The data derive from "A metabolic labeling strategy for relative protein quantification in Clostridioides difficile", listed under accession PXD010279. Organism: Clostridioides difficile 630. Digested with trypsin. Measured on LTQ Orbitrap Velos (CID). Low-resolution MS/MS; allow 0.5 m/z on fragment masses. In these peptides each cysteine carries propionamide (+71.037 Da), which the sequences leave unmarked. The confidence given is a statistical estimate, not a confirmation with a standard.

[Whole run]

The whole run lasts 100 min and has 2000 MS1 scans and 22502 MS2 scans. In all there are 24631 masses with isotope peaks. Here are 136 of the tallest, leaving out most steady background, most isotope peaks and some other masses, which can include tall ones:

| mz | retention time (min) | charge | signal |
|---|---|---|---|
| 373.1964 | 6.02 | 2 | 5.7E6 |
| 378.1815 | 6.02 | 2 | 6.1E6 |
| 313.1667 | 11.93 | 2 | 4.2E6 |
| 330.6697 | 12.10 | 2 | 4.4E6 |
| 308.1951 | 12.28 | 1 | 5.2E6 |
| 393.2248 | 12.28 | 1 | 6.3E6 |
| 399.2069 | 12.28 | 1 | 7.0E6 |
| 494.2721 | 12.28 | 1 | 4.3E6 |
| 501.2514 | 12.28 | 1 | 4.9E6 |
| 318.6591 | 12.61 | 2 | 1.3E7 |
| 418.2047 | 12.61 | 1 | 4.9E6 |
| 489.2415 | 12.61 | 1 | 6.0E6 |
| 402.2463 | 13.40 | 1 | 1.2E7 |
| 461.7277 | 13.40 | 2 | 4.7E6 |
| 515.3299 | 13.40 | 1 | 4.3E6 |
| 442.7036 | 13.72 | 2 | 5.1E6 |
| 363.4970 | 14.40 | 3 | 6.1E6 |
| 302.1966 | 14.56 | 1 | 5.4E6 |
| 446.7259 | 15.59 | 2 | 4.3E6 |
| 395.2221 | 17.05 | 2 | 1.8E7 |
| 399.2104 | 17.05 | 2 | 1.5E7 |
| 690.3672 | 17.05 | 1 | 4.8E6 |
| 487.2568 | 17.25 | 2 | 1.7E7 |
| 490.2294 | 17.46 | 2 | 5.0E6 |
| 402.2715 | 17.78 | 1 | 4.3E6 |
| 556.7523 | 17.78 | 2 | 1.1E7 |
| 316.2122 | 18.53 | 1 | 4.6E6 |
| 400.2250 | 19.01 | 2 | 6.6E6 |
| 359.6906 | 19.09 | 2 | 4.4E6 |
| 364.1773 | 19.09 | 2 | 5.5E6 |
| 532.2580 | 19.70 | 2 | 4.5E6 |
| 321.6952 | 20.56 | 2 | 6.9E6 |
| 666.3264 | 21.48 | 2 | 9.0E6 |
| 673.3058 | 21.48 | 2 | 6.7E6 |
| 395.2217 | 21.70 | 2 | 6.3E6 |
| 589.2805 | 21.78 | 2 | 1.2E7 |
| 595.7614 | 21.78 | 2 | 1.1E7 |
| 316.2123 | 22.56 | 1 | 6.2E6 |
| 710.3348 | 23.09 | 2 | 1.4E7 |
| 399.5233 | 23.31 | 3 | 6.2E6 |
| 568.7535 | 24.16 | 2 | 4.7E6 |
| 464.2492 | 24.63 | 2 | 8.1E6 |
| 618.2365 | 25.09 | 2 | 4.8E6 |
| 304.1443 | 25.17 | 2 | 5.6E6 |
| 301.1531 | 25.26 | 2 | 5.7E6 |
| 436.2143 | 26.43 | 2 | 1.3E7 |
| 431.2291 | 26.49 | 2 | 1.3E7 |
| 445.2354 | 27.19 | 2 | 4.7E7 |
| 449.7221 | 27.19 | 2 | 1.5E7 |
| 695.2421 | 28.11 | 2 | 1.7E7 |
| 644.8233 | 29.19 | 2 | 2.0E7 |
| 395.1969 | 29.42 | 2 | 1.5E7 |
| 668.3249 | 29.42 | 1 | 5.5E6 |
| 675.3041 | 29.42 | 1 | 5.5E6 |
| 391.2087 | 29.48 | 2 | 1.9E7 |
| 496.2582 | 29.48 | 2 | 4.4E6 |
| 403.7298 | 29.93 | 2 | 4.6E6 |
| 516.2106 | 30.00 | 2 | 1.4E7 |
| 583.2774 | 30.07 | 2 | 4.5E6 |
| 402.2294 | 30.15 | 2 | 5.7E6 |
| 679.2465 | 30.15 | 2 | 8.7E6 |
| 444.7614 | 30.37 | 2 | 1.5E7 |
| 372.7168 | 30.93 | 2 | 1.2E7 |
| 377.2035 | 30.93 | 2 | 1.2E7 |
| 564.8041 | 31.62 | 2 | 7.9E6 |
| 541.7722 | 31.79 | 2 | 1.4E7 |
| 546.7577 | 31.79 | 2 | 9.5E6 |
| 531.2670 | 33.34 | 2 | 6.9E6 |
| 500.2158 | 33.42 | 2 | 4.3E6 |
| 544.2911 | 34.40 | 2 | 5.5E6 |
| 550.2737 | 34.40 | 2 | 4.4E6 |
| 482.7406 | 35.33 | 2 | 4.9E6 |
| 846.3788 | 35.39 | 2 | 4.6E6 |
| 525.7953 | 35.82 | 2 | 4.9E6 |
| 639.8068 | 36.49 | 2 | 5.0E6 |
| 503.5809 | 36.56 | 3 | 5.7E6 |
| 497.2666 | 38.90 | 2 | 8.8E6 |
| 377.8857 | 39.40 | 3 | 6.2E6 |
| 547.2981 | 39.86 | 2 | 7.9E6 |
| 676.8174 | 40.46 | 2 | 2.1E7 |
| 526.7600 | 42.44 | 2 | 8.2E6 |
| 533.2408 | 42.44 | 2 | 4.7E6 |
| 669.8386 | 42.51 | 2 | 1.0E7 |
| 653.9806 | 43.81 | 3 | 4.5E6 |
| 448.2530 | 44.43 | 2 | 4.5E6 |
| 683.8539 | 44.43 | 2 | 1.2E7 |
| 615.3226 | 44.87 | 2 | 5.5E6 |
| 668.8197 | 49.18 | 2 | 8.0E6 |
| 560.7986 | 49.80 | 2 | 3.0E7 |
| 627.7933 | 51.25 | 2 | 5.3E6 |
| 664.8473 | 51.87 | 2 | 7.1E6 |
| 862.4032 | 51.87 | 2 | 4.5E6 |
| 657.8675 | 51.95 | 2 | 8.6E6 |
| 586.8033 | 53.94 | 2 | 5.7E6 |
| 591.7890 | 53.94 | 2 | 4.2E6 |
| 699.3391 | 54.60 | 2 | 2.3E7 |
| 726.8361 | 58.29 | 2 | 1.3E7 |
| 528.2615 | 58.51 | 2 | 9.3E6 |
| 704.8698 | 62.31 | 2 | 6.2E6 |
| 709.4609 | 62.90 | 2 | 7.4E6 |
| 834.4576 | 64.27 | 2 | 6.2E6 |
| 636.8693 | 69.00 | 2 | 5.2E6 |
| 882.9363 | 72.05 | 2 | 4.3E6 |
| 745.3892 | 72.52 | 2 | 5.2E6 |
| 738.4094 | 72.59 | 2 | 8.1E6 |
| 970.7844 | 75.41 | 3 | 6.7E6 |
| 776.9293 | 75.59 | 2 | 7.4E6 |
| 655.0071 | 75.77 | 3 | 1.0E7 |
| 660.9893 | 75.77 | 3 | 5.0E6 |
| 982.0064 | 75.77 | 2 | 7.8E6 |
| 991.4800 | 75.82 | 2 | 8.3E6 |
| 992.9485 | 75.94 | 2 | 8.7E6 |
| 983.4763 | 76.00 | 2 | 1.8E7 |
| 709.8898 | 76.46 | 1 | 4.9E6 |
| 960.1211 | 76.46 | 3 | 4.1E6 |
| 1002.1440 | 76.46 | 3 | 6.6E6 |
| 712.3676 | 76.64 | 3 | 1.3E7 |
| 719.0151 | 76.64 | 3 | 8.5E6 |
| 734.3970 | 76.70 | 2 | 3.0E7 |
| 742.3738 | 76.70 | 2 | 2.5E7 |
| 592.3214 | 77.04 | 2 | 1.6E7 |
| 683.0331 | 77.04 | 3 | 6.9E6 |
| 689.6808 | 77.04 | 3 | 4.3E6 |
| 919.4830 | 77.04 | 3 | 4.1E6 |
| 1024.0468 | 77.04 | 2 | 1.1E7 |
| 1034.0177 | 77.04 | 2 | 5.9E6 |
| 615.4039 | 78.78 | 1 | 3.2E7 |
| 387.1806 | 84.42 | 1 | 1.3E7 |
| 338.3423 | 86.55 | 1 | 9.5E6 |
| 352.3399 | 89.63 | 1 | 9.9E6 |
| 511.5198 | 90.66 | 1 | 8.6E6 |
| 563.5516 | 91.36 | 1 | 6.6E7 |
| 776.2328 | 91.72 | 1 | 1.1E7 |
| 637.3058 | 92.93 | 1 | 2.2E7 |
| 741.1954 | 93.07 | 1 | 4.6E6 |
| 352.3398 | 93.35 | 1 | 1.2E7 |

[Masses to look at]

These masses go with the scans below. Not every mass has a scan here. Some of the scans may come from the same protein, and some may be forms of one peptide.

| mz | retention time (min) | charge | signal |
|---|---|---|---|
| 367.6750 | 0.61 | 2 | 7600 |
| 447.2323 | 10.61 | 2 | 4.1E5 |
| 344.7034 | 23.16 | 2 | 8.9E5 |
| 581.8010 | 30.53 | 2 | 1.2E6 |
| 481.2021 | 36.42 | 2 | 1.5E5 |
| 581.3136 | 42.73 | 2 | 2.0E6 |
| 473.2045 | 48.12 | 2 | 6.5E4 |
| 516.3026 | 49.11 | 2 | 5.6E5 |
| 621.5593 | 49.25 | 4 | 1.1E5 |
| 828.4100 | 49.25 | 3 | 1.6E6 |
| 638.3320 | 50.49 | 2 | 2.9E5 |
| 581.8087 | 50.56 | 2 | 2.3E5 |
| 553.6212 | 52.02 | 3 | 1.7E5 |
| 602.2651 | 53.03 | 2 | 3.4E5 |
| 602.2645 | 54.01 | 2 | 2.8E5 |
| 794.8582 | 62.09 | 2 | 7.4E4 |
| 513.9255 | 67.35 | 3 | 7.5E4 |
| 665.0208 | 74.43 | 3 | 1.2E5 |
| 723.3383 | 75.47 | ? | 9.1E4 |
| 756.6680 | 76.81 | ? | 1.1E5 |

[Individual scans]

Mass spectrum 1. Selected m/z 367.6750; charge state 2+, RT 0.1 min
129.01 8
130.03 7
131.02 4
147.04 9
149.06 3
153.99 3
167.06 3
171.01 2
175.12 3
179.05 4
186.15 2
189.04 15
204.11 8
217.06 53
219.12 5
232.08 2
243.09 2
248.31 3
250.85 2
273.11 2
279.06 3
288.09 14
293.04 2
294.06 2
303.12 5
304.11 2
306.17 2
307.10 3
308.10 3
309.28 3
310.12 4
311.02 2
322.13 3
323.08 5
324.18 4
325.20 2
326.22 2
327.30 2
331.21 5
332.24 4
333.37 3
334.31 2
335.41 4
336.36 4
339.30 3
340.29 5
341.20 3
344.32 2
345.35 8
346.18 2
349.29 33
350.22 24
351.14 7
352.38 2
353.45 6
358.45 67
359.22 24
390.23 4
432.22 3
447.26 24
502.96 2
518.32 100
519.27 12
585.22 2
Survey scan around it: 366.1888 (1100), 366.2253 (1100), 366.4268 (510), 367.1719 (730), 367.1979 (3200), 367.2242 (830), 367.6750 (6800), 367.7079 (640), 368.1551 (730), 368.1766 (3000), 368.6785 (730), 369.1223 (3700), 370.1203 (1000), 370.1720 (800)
Peak annotations: 175.12 y1; 232.08 y2; 303.12 y3; 390.23 y4; 447.26 y5; 518.32 y6; 217.06 b2; 288.09 b3; 432.22 b5; 189.04 a2; 358.45 precursor-H2O++; 519.27 y6 iso1
Interpretation: SEAGSAGR
Conf.: 99%
Source protein: Serine--tRNA ligase (serS1, Q18C97)

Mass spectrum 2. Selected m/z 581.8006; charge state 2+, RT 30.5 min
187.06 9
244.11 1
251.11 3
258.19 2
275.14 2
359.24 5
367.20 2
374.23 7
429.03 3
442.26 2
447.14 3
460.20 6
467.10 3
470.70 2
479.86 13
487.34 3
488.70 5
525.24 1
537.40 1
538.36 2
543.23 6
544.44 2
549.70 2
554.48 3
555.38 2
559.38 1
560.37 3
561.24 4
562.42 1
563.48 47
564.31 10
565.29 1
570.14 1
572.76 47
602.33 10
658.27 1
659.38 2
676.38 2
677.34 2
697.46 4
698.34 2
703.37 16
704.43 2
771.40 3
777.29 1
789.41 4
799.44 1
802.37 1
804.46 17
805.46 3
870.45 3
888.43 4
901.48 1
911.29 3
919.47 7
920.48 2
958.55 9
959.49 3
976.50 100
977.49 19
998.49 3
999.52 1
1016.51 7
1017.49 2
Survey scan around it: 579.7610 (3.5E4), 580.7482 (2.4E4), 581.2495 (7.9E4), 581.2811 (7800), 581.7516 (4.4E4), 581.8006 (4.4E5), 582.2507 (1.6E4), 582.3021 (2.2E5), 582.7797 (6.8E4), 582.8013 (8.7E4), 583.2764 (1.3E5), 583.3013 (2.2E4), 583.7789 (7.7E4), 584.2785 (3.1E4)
Peak annotations: 275.14 y2; 374.23 y3; 487.34 y4; 602.33 y5; 703.37 y6; 804.46 y7; 919.47 y8; 976.50 y9; 488.70 y9++; 538.36 y10++; 187.06 b2; 359.24 b4; 460.20 b5; 561.24 b6; 789.41 b8; 888.43 b9; 1016.51 b10; 958.55 y9-H2O; 479.86 y9-H2O++; 442.26 b5-H2O; 543.23 b6-H2O; 771.40 b8-H2O; 870.45 b9-H2O; 998.49 b10-H2O; 572.76 precursor-H2O++; 562.42 b6 iso1; 704.43 y6 iso1; 805.46 y7 iso1; 920.48 y8 iso1; 977.49 y9 iso1; 1017.49 b10 iso1
Interpretation: SVGDTTDIVQK
Conf.: 99%
Source protein: Histidine--tRNA ligase (hisS, Q183H5)

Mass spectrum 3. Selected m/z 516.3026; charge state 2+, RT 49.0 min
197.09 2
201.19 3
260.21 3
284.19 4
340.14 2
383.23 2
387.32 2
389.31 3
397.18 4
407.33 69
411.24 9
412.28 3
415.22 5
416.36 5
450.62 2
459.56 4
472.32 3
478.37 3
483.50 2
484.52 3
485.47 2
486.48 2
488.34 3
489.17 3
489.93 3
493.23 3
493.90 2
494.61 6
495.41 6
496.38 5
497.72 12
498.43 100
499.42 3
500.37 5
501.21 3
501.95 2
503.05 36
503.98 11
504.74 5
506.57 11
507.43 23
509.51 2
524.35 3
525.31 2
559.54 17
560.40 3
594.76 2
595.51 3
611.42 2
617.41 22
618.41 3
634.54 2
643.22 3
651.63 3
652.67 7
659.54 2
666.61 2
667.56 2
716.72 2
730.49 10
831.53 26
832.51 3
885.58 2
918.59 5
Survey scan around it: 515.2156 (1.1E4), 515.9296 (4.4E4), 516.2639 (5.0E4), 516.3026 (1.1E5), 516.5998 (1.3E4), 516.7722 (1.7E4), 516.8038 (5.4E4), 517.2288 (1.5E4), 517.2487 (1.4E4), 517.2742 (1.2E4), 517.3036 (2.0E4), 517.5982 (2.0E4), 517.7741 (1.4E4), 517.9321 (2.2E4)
Peak annotations: 260.21 y2; 389.31 y3; 617.41 y5; 730.49 y6; 831.53 y7; 918.59 y8; 201.19 b2; 415.22 b4; 885.58 b8; 500.37 y4-H2O; 407.33 y7-H2O++; 284.19 b3-H2O; 387.32 a4; 507.43 precursor-H2O++; 618.41 y5 iso1; 832.51 y7 iso1
Interpretation: LSTLVEELK
Conf.: 99%
Source protein: Histidine--tRNA ligase (hisS, Q183H5)

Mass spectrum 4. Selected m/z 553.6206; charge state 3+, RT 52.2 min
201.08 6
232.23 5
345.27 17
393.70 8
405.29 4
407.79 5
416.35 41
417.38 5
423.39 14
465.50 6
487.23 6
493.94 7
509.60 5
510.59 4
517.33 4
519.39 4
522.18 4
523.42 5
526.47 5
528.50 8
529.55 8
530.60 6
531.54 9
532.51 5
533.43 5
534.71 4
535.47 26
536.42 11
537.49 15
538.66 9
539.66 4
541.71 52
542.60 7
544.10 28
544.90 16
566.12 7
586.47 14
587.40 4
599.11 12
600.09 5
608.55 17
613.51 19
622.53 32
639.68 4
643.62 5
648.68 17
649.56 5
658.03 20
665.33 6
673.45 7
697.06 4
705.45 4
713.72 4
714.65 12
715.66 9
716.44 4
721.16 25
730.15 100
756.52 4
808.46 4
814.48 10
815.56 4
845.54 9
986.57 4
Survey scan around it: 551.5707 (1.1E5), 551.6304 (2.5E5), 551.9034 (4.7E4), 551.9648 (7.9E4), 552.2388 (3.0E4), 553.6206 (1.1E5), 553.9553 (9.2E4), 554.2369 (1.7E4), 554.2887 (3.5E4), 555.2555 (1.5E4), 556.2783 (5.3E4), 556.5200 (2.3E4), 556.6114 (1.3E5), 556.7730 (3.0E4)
Peak annotations: 232.23 y2; 345.27 y3; 416.35 y4; 529.55 y5; 586.47 y6; 673.45 y7; 845.54 y9; 423.39 y9++; 599.11 y12++; 648.68 y13++; 730.15 y14++; 201.08 b2; 814.48 b7; 407.79 b7++; 986.57 b9; 493.94 b9++; 537.49 b10++; 622.53 b12++; 658.03 b13++; 714.65 b14++; 721.16 y14-H2O++; 613.51 b12-H2O++; 417.38 y4 iso1; 587.40 y6 iso1; 815.56 b7 iso1
Interpretation: AEYVHTLN(deam)GSGLAIGR
Conf.: 98%
Source protein: Serine--tRNA ligase (serS1, Q18C97)

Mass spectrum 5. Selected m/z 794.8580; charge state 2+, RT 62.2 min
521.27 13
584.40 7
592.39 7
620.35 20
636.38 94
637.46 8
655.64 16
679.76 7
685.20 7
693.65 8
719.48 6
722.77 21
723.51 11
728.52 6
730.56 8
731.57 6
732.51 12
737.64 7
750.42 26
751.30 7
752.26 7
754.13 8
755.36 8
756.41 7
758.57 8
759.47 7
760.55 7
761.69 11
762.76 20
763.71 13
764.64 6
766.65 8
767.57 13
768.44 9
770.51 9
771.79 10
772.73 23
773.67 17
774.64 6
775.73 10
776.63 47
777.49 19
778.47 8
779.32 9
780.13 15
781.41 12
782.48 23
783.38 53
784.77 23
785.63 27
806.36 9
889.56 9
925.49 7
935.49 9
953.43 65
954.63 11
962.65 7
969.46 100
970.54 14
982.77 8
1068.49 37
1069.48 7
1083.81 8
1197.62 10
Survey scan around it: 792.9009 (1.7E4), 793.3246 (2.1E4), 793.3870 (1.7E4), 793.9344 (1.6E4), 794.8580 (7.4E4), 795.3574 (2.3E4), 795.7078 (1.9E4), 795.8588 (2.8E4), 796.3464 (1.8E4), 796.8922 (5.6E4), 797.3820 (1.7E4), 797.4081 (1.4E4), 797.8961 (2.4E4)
Peak annotations: 636.38 y5; 783.38 y6; 969.46 y7; 1068.49 y8; 1197.62 y9; 521.27 b4; 620.35 b5; 806.36 b6; 953.43 b7; 935.49 b7-H2O; 592.39 a5; 925.49 a7; 637.46 y5 iso1; 954.63 b7 iso1; 970.54 y7 iso1; 1069.48 y8 iso1
Interpretation: YDLEVWM(ox)PSYNR
Conf.: 99%
Source protein: Serine--tRNA ligase (serS1, Q18C97)

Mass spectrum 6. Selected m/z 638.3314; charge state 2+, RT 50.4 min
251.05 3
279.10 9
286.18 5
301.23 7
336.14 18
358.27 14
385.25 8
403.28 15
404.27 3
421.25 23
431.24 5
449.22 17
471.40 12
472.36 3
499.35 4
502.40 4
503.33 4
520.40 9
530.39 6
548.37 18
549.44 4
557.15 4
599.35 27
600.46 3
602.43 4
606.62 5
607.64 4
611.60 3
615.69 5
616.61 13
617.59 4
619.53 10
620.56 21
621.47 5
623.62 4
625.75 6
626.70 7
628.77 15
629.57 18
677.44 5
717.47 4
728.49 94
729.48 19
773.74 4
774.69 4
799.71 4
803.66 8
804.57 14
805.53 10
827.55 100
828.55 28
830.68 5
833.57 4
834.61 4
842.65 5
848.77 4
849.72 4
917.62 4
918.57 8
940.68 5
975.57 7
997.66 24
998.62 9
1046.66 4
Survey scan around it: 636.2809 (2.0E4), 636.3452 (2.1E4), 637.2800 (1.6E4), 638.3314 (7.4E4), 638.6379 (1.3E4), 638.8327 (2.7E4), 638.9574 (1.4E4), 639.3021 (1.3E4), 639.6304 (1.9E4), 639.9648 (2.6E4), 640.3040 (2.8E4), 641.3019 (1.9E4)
Peak annotations: 301.23 y3; 358.27 y4; 471.40 y5; 599.35 y6; 728.49 y7; 827.55 y8; 940.68 y9; 997.66 y10; 499.35 y10++; 279.10 b2; 336.14 b3; 449.22 b4; 548.37 b5; 677.44 b6; 918.57 b8; 975.57 b9; 431.24 b4-H2O; 530.39 b5-H2O; 421.25 a4; 520.40 a5; 629.57 precursor-H2O++; 472.36 y5 iso1; 549.44 b5 iso1; 600.46 y6 iso1; 729.48 y7 iso1; 828.55 y8 iso1; 998.62 y10 iso1
Interpretation: YDGLVEQLGGPK
Conf.: 99%
Source protein: Histidine--tRNA ligase (hisS, Q183H5)

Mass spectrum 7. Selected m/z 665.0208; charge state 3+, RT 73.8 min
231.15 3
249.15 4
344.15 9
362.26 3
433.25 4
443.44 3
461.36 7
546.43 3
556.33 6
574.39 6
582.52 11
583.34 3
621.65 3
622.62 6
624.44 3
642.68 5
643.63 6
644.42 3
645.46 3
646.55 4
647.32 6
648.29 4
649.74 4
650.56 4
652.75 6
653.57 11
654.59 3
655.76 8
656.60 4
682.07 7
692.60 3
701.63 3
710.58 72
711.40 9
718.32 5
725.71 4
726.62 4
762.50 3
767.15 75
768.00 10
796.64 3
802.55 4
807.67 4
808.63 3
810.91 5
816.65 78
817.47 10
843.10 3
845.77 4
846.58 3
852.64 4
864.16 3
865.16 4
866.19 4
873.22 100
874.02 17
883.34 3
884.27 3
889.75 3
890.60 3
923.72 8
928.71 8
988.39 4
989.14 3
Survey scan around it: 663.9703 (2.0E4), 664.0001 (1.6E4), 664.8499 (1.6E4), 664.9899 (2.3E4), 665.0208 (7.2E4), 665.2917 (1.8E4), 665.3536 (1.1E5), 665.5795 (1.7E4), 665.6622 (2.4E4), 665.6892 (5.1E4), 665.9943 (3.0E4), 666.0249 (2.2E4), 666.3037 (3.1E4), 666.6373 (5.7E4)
Peak annotations: 762.50 y7; 890.60 y8; 624.44 y11++; 710.58 y13++; 767.15 y14++; 816.65 y15++; 873.22 y16++; 582.52 y16+++; 923.72 y17++; 249.15 b2; 362.26 b3; 461.36 b4; 574.39 b5; 556.33 b5-H2O; 344.15 b3-H2O or y3-NH3
Interpretation: FTIVIGDDELKNDTATLK
Conf.: 99%
Source protein: Histidine--tRNA ligase (hisS, Q183H5)

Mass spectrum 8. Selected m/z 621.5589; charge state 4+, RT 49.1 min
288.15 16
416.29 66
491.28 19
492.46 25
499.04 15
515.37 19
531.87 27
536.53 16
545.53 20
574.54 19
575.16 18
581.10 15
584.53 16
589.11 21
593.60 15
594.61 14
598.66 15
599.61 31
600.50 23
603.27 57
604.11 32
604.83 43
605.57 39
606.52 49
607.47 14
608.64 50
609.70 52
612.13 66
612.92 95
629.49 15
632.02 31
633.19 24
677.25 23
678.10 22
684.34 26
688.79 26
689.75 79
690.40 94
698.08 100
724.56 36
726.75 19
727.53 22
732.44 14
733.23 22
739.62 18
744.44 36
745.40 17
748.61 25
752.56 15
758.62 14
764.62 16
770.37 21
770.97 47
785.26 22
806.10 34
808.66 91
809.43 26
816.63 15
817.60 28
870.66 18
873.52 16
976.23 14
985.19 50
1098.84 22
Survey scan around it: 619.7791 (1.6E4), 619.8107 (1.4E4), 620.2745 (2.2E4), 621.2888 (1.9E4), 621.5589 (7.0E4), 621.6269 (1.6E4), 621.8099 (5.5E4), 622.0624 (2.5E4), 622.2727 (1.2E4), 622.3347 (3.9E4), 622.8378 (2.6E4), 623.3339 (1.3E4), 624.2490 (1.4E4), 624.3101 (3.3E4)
Peak annotations: 288.15 y2; 416.29 y3; 515.37 y4; 744.44 y6; 873.52 y7; 545.53 y9++; 758.62 y20+++; 492.46 b9++; 604.83 b11++; 698.08 b13++; 748.61 b14++; 806.10 b15++; 870.66 b16++; 985.19 b18++; 1098.84 b20++; 629.49 y5 or y11-H2O++; 745.40 y6 iso1
Interpretation: IPNVPHPEVPQGETDEDNVQIR
Conf.: 99%
Source protein: Serine--tRNA ligase (serS1, Q18C97)

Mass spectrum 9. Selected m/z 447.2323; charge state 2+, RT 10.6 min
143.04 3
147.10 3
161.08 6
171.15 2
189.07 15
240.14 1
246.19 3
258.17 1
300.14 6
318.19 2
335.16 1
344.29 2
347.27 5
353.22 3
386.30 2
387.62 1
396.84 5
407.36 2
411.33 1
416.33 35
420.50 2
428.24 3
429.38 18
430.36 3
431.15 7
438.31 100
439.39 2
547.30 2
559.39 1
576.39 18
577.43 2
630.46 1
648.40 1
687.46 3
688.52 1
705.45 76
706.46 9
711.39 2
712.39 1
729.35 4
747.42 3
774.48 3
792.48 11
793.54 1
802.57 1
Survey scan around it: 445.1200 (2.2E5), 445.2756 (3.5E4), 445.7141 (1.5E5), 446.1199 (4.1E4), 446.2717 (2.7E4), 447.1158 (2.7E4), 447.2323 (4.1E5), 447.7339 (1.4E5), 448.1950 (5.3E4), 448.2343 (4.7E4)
Peak annotations: 147.10 y1; 246.19 y2; 347.27 y3; 576.39 y5; 705.45 y6; 353.22 y6++; 792.48 y7; 396.84 y7++; 189.07 b2; 547.30 b5; 747.42 b7; 687.46 y6-H2O; 774.48 y7-H2O; 171.15 b2-H2O; 300.14 b3-H2O; 428.24 b4-H2O; 729.35 b7-H2O; 161.08 a2; 438.31 precursor-H2O++; 577.43 y5 iso1; 688.52 y6-H2O iso1; 706.46 y6 iso1; 793.54 y7 iso1
Interpretation: TSEQTTVK
Conf.: 99%
Source protein: Histidine--tRNA ligase (hisS, Q183H5)

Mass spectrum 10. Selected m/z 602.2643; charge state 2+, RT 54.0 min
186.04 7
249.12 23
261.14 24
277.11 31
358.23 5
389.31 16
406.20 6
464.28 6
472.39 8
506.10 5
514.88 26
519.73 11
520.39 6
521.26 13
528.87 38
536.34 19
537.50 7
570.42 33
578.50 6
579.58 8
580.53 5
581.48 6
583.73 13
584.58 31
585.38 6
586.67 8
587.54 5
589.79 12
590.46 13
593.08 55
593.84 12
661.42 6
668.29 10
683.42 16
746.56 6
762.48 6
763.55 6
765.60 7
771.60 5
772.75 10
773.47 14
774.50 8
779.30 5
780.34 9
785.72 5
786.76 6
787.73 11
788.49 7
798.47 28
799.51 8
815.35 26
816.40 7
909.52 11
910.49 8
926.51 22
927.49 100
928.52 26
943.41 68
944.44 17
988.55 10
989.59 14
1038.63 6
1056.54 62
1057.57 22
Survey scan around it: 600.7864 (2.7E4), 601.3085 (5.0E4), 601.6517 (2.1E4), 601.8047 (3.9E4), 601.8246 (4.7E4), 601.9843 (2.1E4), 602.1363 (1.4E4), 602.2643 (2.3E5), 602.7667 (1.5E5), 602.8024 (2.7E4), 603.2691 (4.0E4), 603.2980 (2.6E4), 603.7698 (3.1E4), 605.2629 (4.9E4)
Peak annotations: 261.14 y2; 389.31 y3; 536.34 y4; 683.42 y5; 798.47 y6; 927.49 y7; 464.28 y7++; 1056.54 y8; 277.11 b2; 406.20 b3; 521.26 b4; 668.29 b5; 815.35 b6; 943.41 b7; 780.34 y6-H2O; 909.52 y7-H2O; 926.51 b7-NH3; 249.12 a2; 528.87 y8++ or b8++; 593.08 precursor-H2O++; 537.50 y4 iso1; 799.51 y6 iso1; 816.40 b6 iso1; 928.52 y7 iso1; 944.44 b7 iso1; 1057.57 y8 iso1
Interpretation: FEEDM(ox)FKIE
Conf.: 99%
Source protein: Serine--tRNA ligase (serS1, Q18C97)

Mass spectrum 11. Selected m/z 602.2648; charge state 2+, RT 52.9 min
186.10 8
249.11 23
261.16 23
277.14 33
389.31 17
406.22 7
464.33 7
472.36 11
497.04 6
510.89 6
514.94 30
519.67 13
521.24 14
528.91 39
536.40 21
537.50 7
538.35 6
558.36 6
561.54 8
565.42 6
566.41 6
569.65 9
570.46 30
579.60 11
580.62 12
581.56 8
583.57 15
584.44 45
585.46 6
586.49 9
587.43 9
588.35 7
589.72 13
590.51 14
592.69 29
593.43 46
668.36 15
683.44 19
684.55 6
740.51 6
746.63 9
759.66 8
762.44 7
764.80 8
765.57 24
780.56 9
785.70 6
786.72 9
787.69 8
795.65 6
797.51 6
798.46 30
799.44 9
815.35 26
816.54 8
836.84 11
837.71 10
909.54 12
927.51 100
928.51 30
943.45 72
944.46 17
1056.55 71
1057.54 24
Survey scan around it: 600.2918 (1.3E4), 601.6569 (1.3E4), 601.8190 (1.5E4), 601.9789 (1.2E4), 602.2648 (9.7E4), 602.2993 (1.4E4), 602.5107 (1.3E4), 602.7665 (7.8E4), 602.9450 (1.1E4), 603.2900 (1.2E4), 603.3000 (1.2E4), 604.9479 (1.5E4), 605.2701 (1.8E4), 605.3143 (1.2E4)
The same precursor as scan 10. Shared peaks include scan 10's y2, y3, y4, y5, y6, y7, y7++ and y8.
Peak annotations: 261.16 y2; 389.31 y3; 536.40 y4; 683.44 y5; 798.46 y6; 927.51 y7; 464.33 y7++; 1056.55 y8; 277.14 b2; 406.22 b3; 521.24 b4; 668.36 b5; 815.35 b6; 943.45 b7; 472.36 b7++; 249.11 a2; 528.91 y8++ or b8++; 593.43 precursor-H2O++; 537.50 y4 iso1; 684.55 y5 iso1; 799.44 y6 iso1; 816.54 b6 iso1; 928.51 y7 iso1; 944.46 b7 iso1; 1057.54 y8 iso1
Interpretation: FEEDM(ox)FKIE
Conf.: 99%
Source protein: Serine--tRNA ligase (serS1, Q18C97)

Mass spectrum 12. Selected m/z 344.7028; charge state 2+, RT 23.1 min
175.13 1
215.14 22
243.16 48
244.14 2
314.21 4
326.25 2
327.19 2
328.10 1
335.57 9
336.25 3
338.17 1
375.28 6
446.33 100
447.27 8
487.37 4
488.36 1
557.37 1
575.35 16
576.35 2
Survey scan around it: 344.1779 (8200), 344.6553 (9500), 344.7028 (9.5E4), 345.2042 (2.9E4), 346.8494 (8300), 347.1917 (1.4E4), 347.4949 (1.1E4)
Peak annotations: no ion series assigned
Interpretation: none found

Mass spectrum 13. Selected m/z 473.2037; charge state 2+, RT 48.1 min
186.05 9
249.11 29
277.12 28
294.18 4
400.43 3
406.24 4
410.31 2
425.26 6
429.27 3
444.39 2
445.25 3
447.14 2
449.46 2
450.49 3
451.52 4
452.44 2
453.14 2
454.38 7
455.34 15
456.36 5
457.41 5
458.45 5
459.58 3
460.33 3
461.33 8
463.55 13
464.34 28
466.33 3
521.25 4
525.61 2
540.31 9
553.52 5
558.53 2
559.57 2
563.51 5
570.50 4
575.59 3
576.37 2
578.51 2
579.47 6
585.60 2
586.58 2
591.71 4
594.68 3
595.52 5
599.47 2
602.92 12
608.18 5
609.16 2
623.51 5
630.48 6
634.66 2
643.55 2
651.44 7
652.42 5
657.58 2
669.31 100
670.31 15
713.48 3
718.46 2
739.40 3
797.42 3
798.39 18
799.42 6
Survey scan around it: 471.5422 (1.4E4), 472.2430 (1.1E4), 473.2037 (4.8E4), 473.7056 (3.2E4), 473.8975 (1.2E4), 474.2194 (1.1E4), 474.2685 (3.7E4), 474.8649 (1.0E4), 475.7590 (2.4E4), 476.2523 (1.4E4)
Relative to scan 10, this peptide measures about 258.12 Da lighter. Recurring here: scan 10's b2, b3 and b4. Shifted by that mass: scan 10's y5 to 425.26 (y3 here), y6 to 540.31 (y4 here), y7 to 669.31 (y5 here), y8 to 798.39 (y6 here).
Peak annotations: 294.18 y2; 425.26 y3; 540.31 y4; 669.31 y5; 798.39 y6; 277.12 b2; 406.24 b3; 521.25 b4; 249.11 a2; 464.34 precursor-H2O++; 670.31 y5 iso1
Interpretation: FEEDMFK
Conf.: 99%
Source protein: Serine--tRNA ligase (serS1, Q18C97)

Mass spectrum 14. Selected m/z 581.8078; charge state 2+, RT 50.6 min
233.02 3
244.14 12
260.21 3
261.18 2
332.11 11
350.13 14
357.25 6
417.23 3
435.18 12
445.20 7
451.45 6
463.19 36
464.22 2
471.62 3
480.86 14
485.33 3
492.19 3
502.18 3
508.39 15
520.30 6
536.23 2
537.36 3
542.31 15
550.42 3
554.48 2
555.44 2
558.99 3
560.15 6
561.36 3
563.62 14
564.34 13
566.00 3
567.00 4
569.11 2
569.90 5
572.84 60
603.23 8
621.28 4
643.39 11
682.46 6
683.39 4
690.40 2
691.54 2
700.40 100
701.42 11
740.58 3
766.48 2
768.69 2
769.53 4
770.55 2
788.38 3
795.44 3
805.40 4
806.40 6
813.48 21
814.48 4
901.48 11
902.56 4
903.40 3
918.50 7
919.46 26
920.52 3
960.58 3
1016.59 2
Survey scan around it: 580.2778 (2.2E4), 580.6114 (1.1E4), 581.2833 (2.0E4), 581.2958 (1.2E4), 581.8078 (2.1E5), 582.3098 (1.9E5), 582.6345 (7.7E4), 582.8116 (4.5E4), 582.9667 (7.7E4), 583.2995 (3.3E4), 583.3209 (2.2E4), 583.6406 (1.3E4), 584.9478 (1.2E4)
Peak annotations: 244.14 y2; 357.25 y3; 485.33 y4; 542.31 y5; 643.39 y6; 700.40 y7; 813.48 y8; 960.58 y9; 480.86 y9++; 350.13 b3; 463.19 b4; 520.30 b5; 621.28 b6; 806.40 b8; 919.46 b9; 1016.59 b10; 682.46 y7-H2O; 795.44 y8-H2O; 332.11 b3-H2O; 445.20 b4-H2O; 502.18 b5-H2O; 603.23 b6-H2O; 788.38 b8-H2O; 901.48 b9-H2O; 435.18 a4; 572.84 precursor-H2O++; 464.22 b4 iso1; 701.42 y7 iso1; 814.48 y8 iso1; 920.52 b9 iso1
Interpretation: N(deam)SFIGTGQLPK
Conf.: 65%
Could also be: N(deam)SFLGTGQLPK (30%)
Mass alone cannot separate the I and L versions.
Source protein: Serine--tRNA ligase (serS1, Q18C97)

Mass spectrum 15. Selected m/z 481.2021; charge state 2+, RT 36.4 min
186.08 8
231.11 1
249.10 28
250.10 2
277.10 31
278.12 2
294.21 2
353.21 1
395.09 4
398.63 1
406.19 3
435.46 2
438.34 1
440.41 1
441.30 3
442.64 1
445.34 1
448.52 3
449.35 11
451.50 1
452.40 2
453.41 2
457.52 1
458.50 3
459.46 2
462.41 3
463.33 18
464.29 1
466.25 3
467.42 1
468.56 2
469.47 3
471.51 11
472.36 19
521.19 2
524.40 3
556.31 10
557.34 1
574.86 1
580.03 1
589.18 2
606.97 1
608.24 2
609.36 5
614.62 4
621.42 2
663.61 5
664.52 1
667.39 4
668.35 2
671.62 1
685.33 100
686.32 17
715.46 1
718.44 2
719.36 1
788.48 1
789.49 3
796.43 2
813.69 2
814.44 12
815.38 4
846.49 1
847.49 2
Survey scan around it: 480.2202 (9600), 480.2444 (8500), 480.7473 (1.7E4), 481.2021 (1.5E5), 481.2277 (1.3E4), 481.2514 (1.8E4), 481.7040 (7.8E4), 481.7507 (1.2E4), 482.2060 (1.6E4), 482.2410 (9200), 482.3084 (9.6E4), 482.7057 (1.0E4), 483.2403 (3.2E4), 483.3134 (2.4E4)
Compared with scan 13, the neutral mass is about 16.00 Da heavier. The peaks in common include scan 13's b2, b3, b4 and y2. Shifted by that mass: scan 13's y3 to 441.30, y4 to 556.31, y5 to 685.33, y6 to 814.44.
Peak annotations: 294.21 y2; 441.30 y3; 556.31 y4; 685.33 y5; 814.44 y6; 277.10 b2; 406.19 b3; 521.19 b4; 815.38 b6; 667.39 y5-H2O; 249.10 a2; 472.36 precursor-H2O++; 557.34 y4 iso1; 686.32 y5 iso1
Interpretation: FEEDM(ox)FK
Conf.: 99%
Source protein: Serine--tRNA ligase (serS1, Q18C97)

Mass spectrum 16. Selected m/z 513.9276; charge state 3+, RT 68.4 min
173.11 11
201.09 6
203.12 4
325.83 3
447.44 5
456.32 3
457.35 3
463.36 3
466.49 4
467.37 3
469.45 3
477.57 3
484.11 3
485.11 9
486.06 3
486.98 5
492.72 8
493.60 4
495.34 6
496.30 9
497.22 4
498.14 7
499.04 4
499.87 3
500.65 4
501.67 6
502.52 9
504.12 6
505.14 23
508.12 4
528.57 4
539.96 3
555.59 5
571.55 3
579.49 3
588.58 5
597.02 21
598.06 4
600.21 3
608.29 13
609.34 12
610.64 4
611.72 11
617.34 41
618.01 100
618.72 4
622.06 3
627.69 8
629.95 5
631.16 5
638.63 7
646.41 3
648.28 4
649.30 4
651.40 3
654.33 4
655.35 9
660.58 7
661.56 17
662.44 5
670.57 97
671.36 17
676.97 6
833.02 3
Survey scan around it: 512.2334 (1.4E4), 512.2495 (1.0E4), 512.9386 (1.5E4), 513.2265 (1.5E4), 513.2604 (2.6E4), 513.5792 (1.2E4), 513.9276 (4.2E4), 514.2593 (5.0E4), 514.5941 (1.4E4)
Peak annotations: 456.32 y4; 597.02 y10++; 670.57 y11++; 485.11 y12+++; 492.72 b8++; 611.72 b10++; 173.11 a2; 661.56 y11-H2O++ or b11++
Interpretation: SLM(ox)NFFLNTHTAK
Conf.: 99%
Source protein: Serine--tRNA ligase (serS1, Q18C97)

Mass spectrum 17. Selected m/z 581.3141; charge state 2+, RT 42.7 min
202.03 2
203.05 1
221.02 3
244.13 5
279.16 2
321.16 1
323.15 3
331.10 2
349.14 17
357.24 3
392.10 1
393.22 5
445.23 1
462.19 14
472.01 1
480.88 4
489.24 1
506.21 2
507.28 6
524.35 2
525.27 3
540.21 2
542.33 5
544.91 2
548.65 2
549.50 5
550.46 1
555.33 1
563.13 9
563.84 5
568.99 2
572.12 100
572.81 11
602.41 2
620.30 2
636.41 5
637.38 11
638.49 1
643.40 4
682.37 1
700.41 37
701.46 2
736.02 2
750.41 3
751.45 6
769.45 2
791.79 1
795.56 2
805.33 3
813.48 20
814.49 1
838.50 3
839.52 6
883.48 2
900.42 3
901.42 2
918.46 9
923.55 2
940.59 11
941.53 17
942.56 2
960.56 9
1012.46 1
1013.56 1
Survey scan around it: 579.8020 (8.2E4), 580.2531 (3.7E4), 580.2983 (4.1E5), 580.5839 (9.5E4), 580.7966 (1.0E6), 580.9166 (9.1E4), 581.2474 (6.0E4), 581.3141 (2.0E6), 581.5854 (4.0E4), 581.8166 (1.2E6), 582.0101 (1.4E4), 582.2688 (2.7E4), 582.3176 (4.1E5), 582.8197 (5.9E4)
Peak annotations: 244.13 y2; 357.24 y3; 542.33 y5; 643.40 y6; 700.41 y7; 813.48 y8; 960.56 y9; 480.88 y9++; 349.14 b3; 462.19 b4; 805.33 b8; 918.46 b9; 525.27 y5-NH3; 795.56 y8-H2O; 331.10 b3-H2O; 900.42 b9-H2O; 572.12 precursor-H2O++; 701.46 y7 iso1; 814.49 y8 iso1
Interpretation: NSFIGTGQLPK
Conf.: 70%
Could also be: NSFLGTGQLPK (25%)
Mass alone cannot separate the I and L versions.
Source protein: Serine--tRNA ligase (serS1, Q18C97)

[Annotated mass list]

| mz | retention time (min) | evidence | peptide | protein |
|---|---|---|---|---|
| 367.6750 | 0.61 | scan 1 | SEAGSAGR | serS1 |
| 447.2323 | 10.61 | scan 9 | TSEQTTVK | hisS |
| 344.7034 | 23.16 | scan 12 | no label | - |
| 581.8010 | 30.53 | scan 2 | SVGDTTDIVQK | hisS |
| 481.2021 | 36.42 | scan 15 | FEEDM(ox)FK | serS1 |
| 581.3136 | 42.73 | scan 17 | NSFIGTGQLPK (I or L uncertain) | serS1 |
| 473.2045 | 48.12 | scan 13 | FEEDMFK | serS1 |
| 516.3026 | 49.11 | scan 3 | LSTLVEELK | hisS |
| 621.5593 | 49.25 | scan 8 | IPNVPHPEVPQGETDEDNVQIR | serS1 |
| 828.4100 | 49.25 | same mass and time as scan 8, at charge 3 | IPNVPHPEVPQGETDEDNVQIR | serS1 |
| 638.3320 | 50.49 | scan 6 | YDGLVEQLGGPK | hisS |
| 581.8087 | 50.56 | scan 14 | N(deam)SFIGTGQLPK (I or L uncertain) | serS1 |
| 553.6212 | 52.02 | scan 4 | AEYVHTLN(deam)GSGLAIGR | serS1 |
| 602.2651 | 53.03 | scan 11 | FEEDM(ox)FKIE | serS1 |
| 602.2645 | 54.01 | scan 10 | FEEDM(ox)FKIE | serS1 |
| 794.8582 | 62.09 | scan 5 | YDLEVWM(ox)PSYNR | serS1 |
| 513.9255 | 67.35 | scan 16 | SLM(ox)NFFLNTHTAK | serS1 |
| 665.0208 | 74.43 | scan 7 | FTIVIGDDELKNDTATLK | hisS |
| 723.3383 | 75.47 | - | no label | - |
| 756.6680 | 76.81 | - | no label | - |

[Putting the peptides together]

- Scans 1, 4, 5, 8, 10, 11, 13, 14, 15, 16 and 17: 8 peptides of Serine--tRNA ligase (serS1, Q18C97). These scans cover residues 104-125, 176-188, 203-222, 263-270, 335-346 and 376-391 of its 423 residues.
- Scans 2, 3, 6, 7 and 9: 5 peptides of Histidine--tRNA ligase (hisS, Q183H5). These scans cover residues 53-63, 286-297, 380-397 and 401-417 of its 420 residues.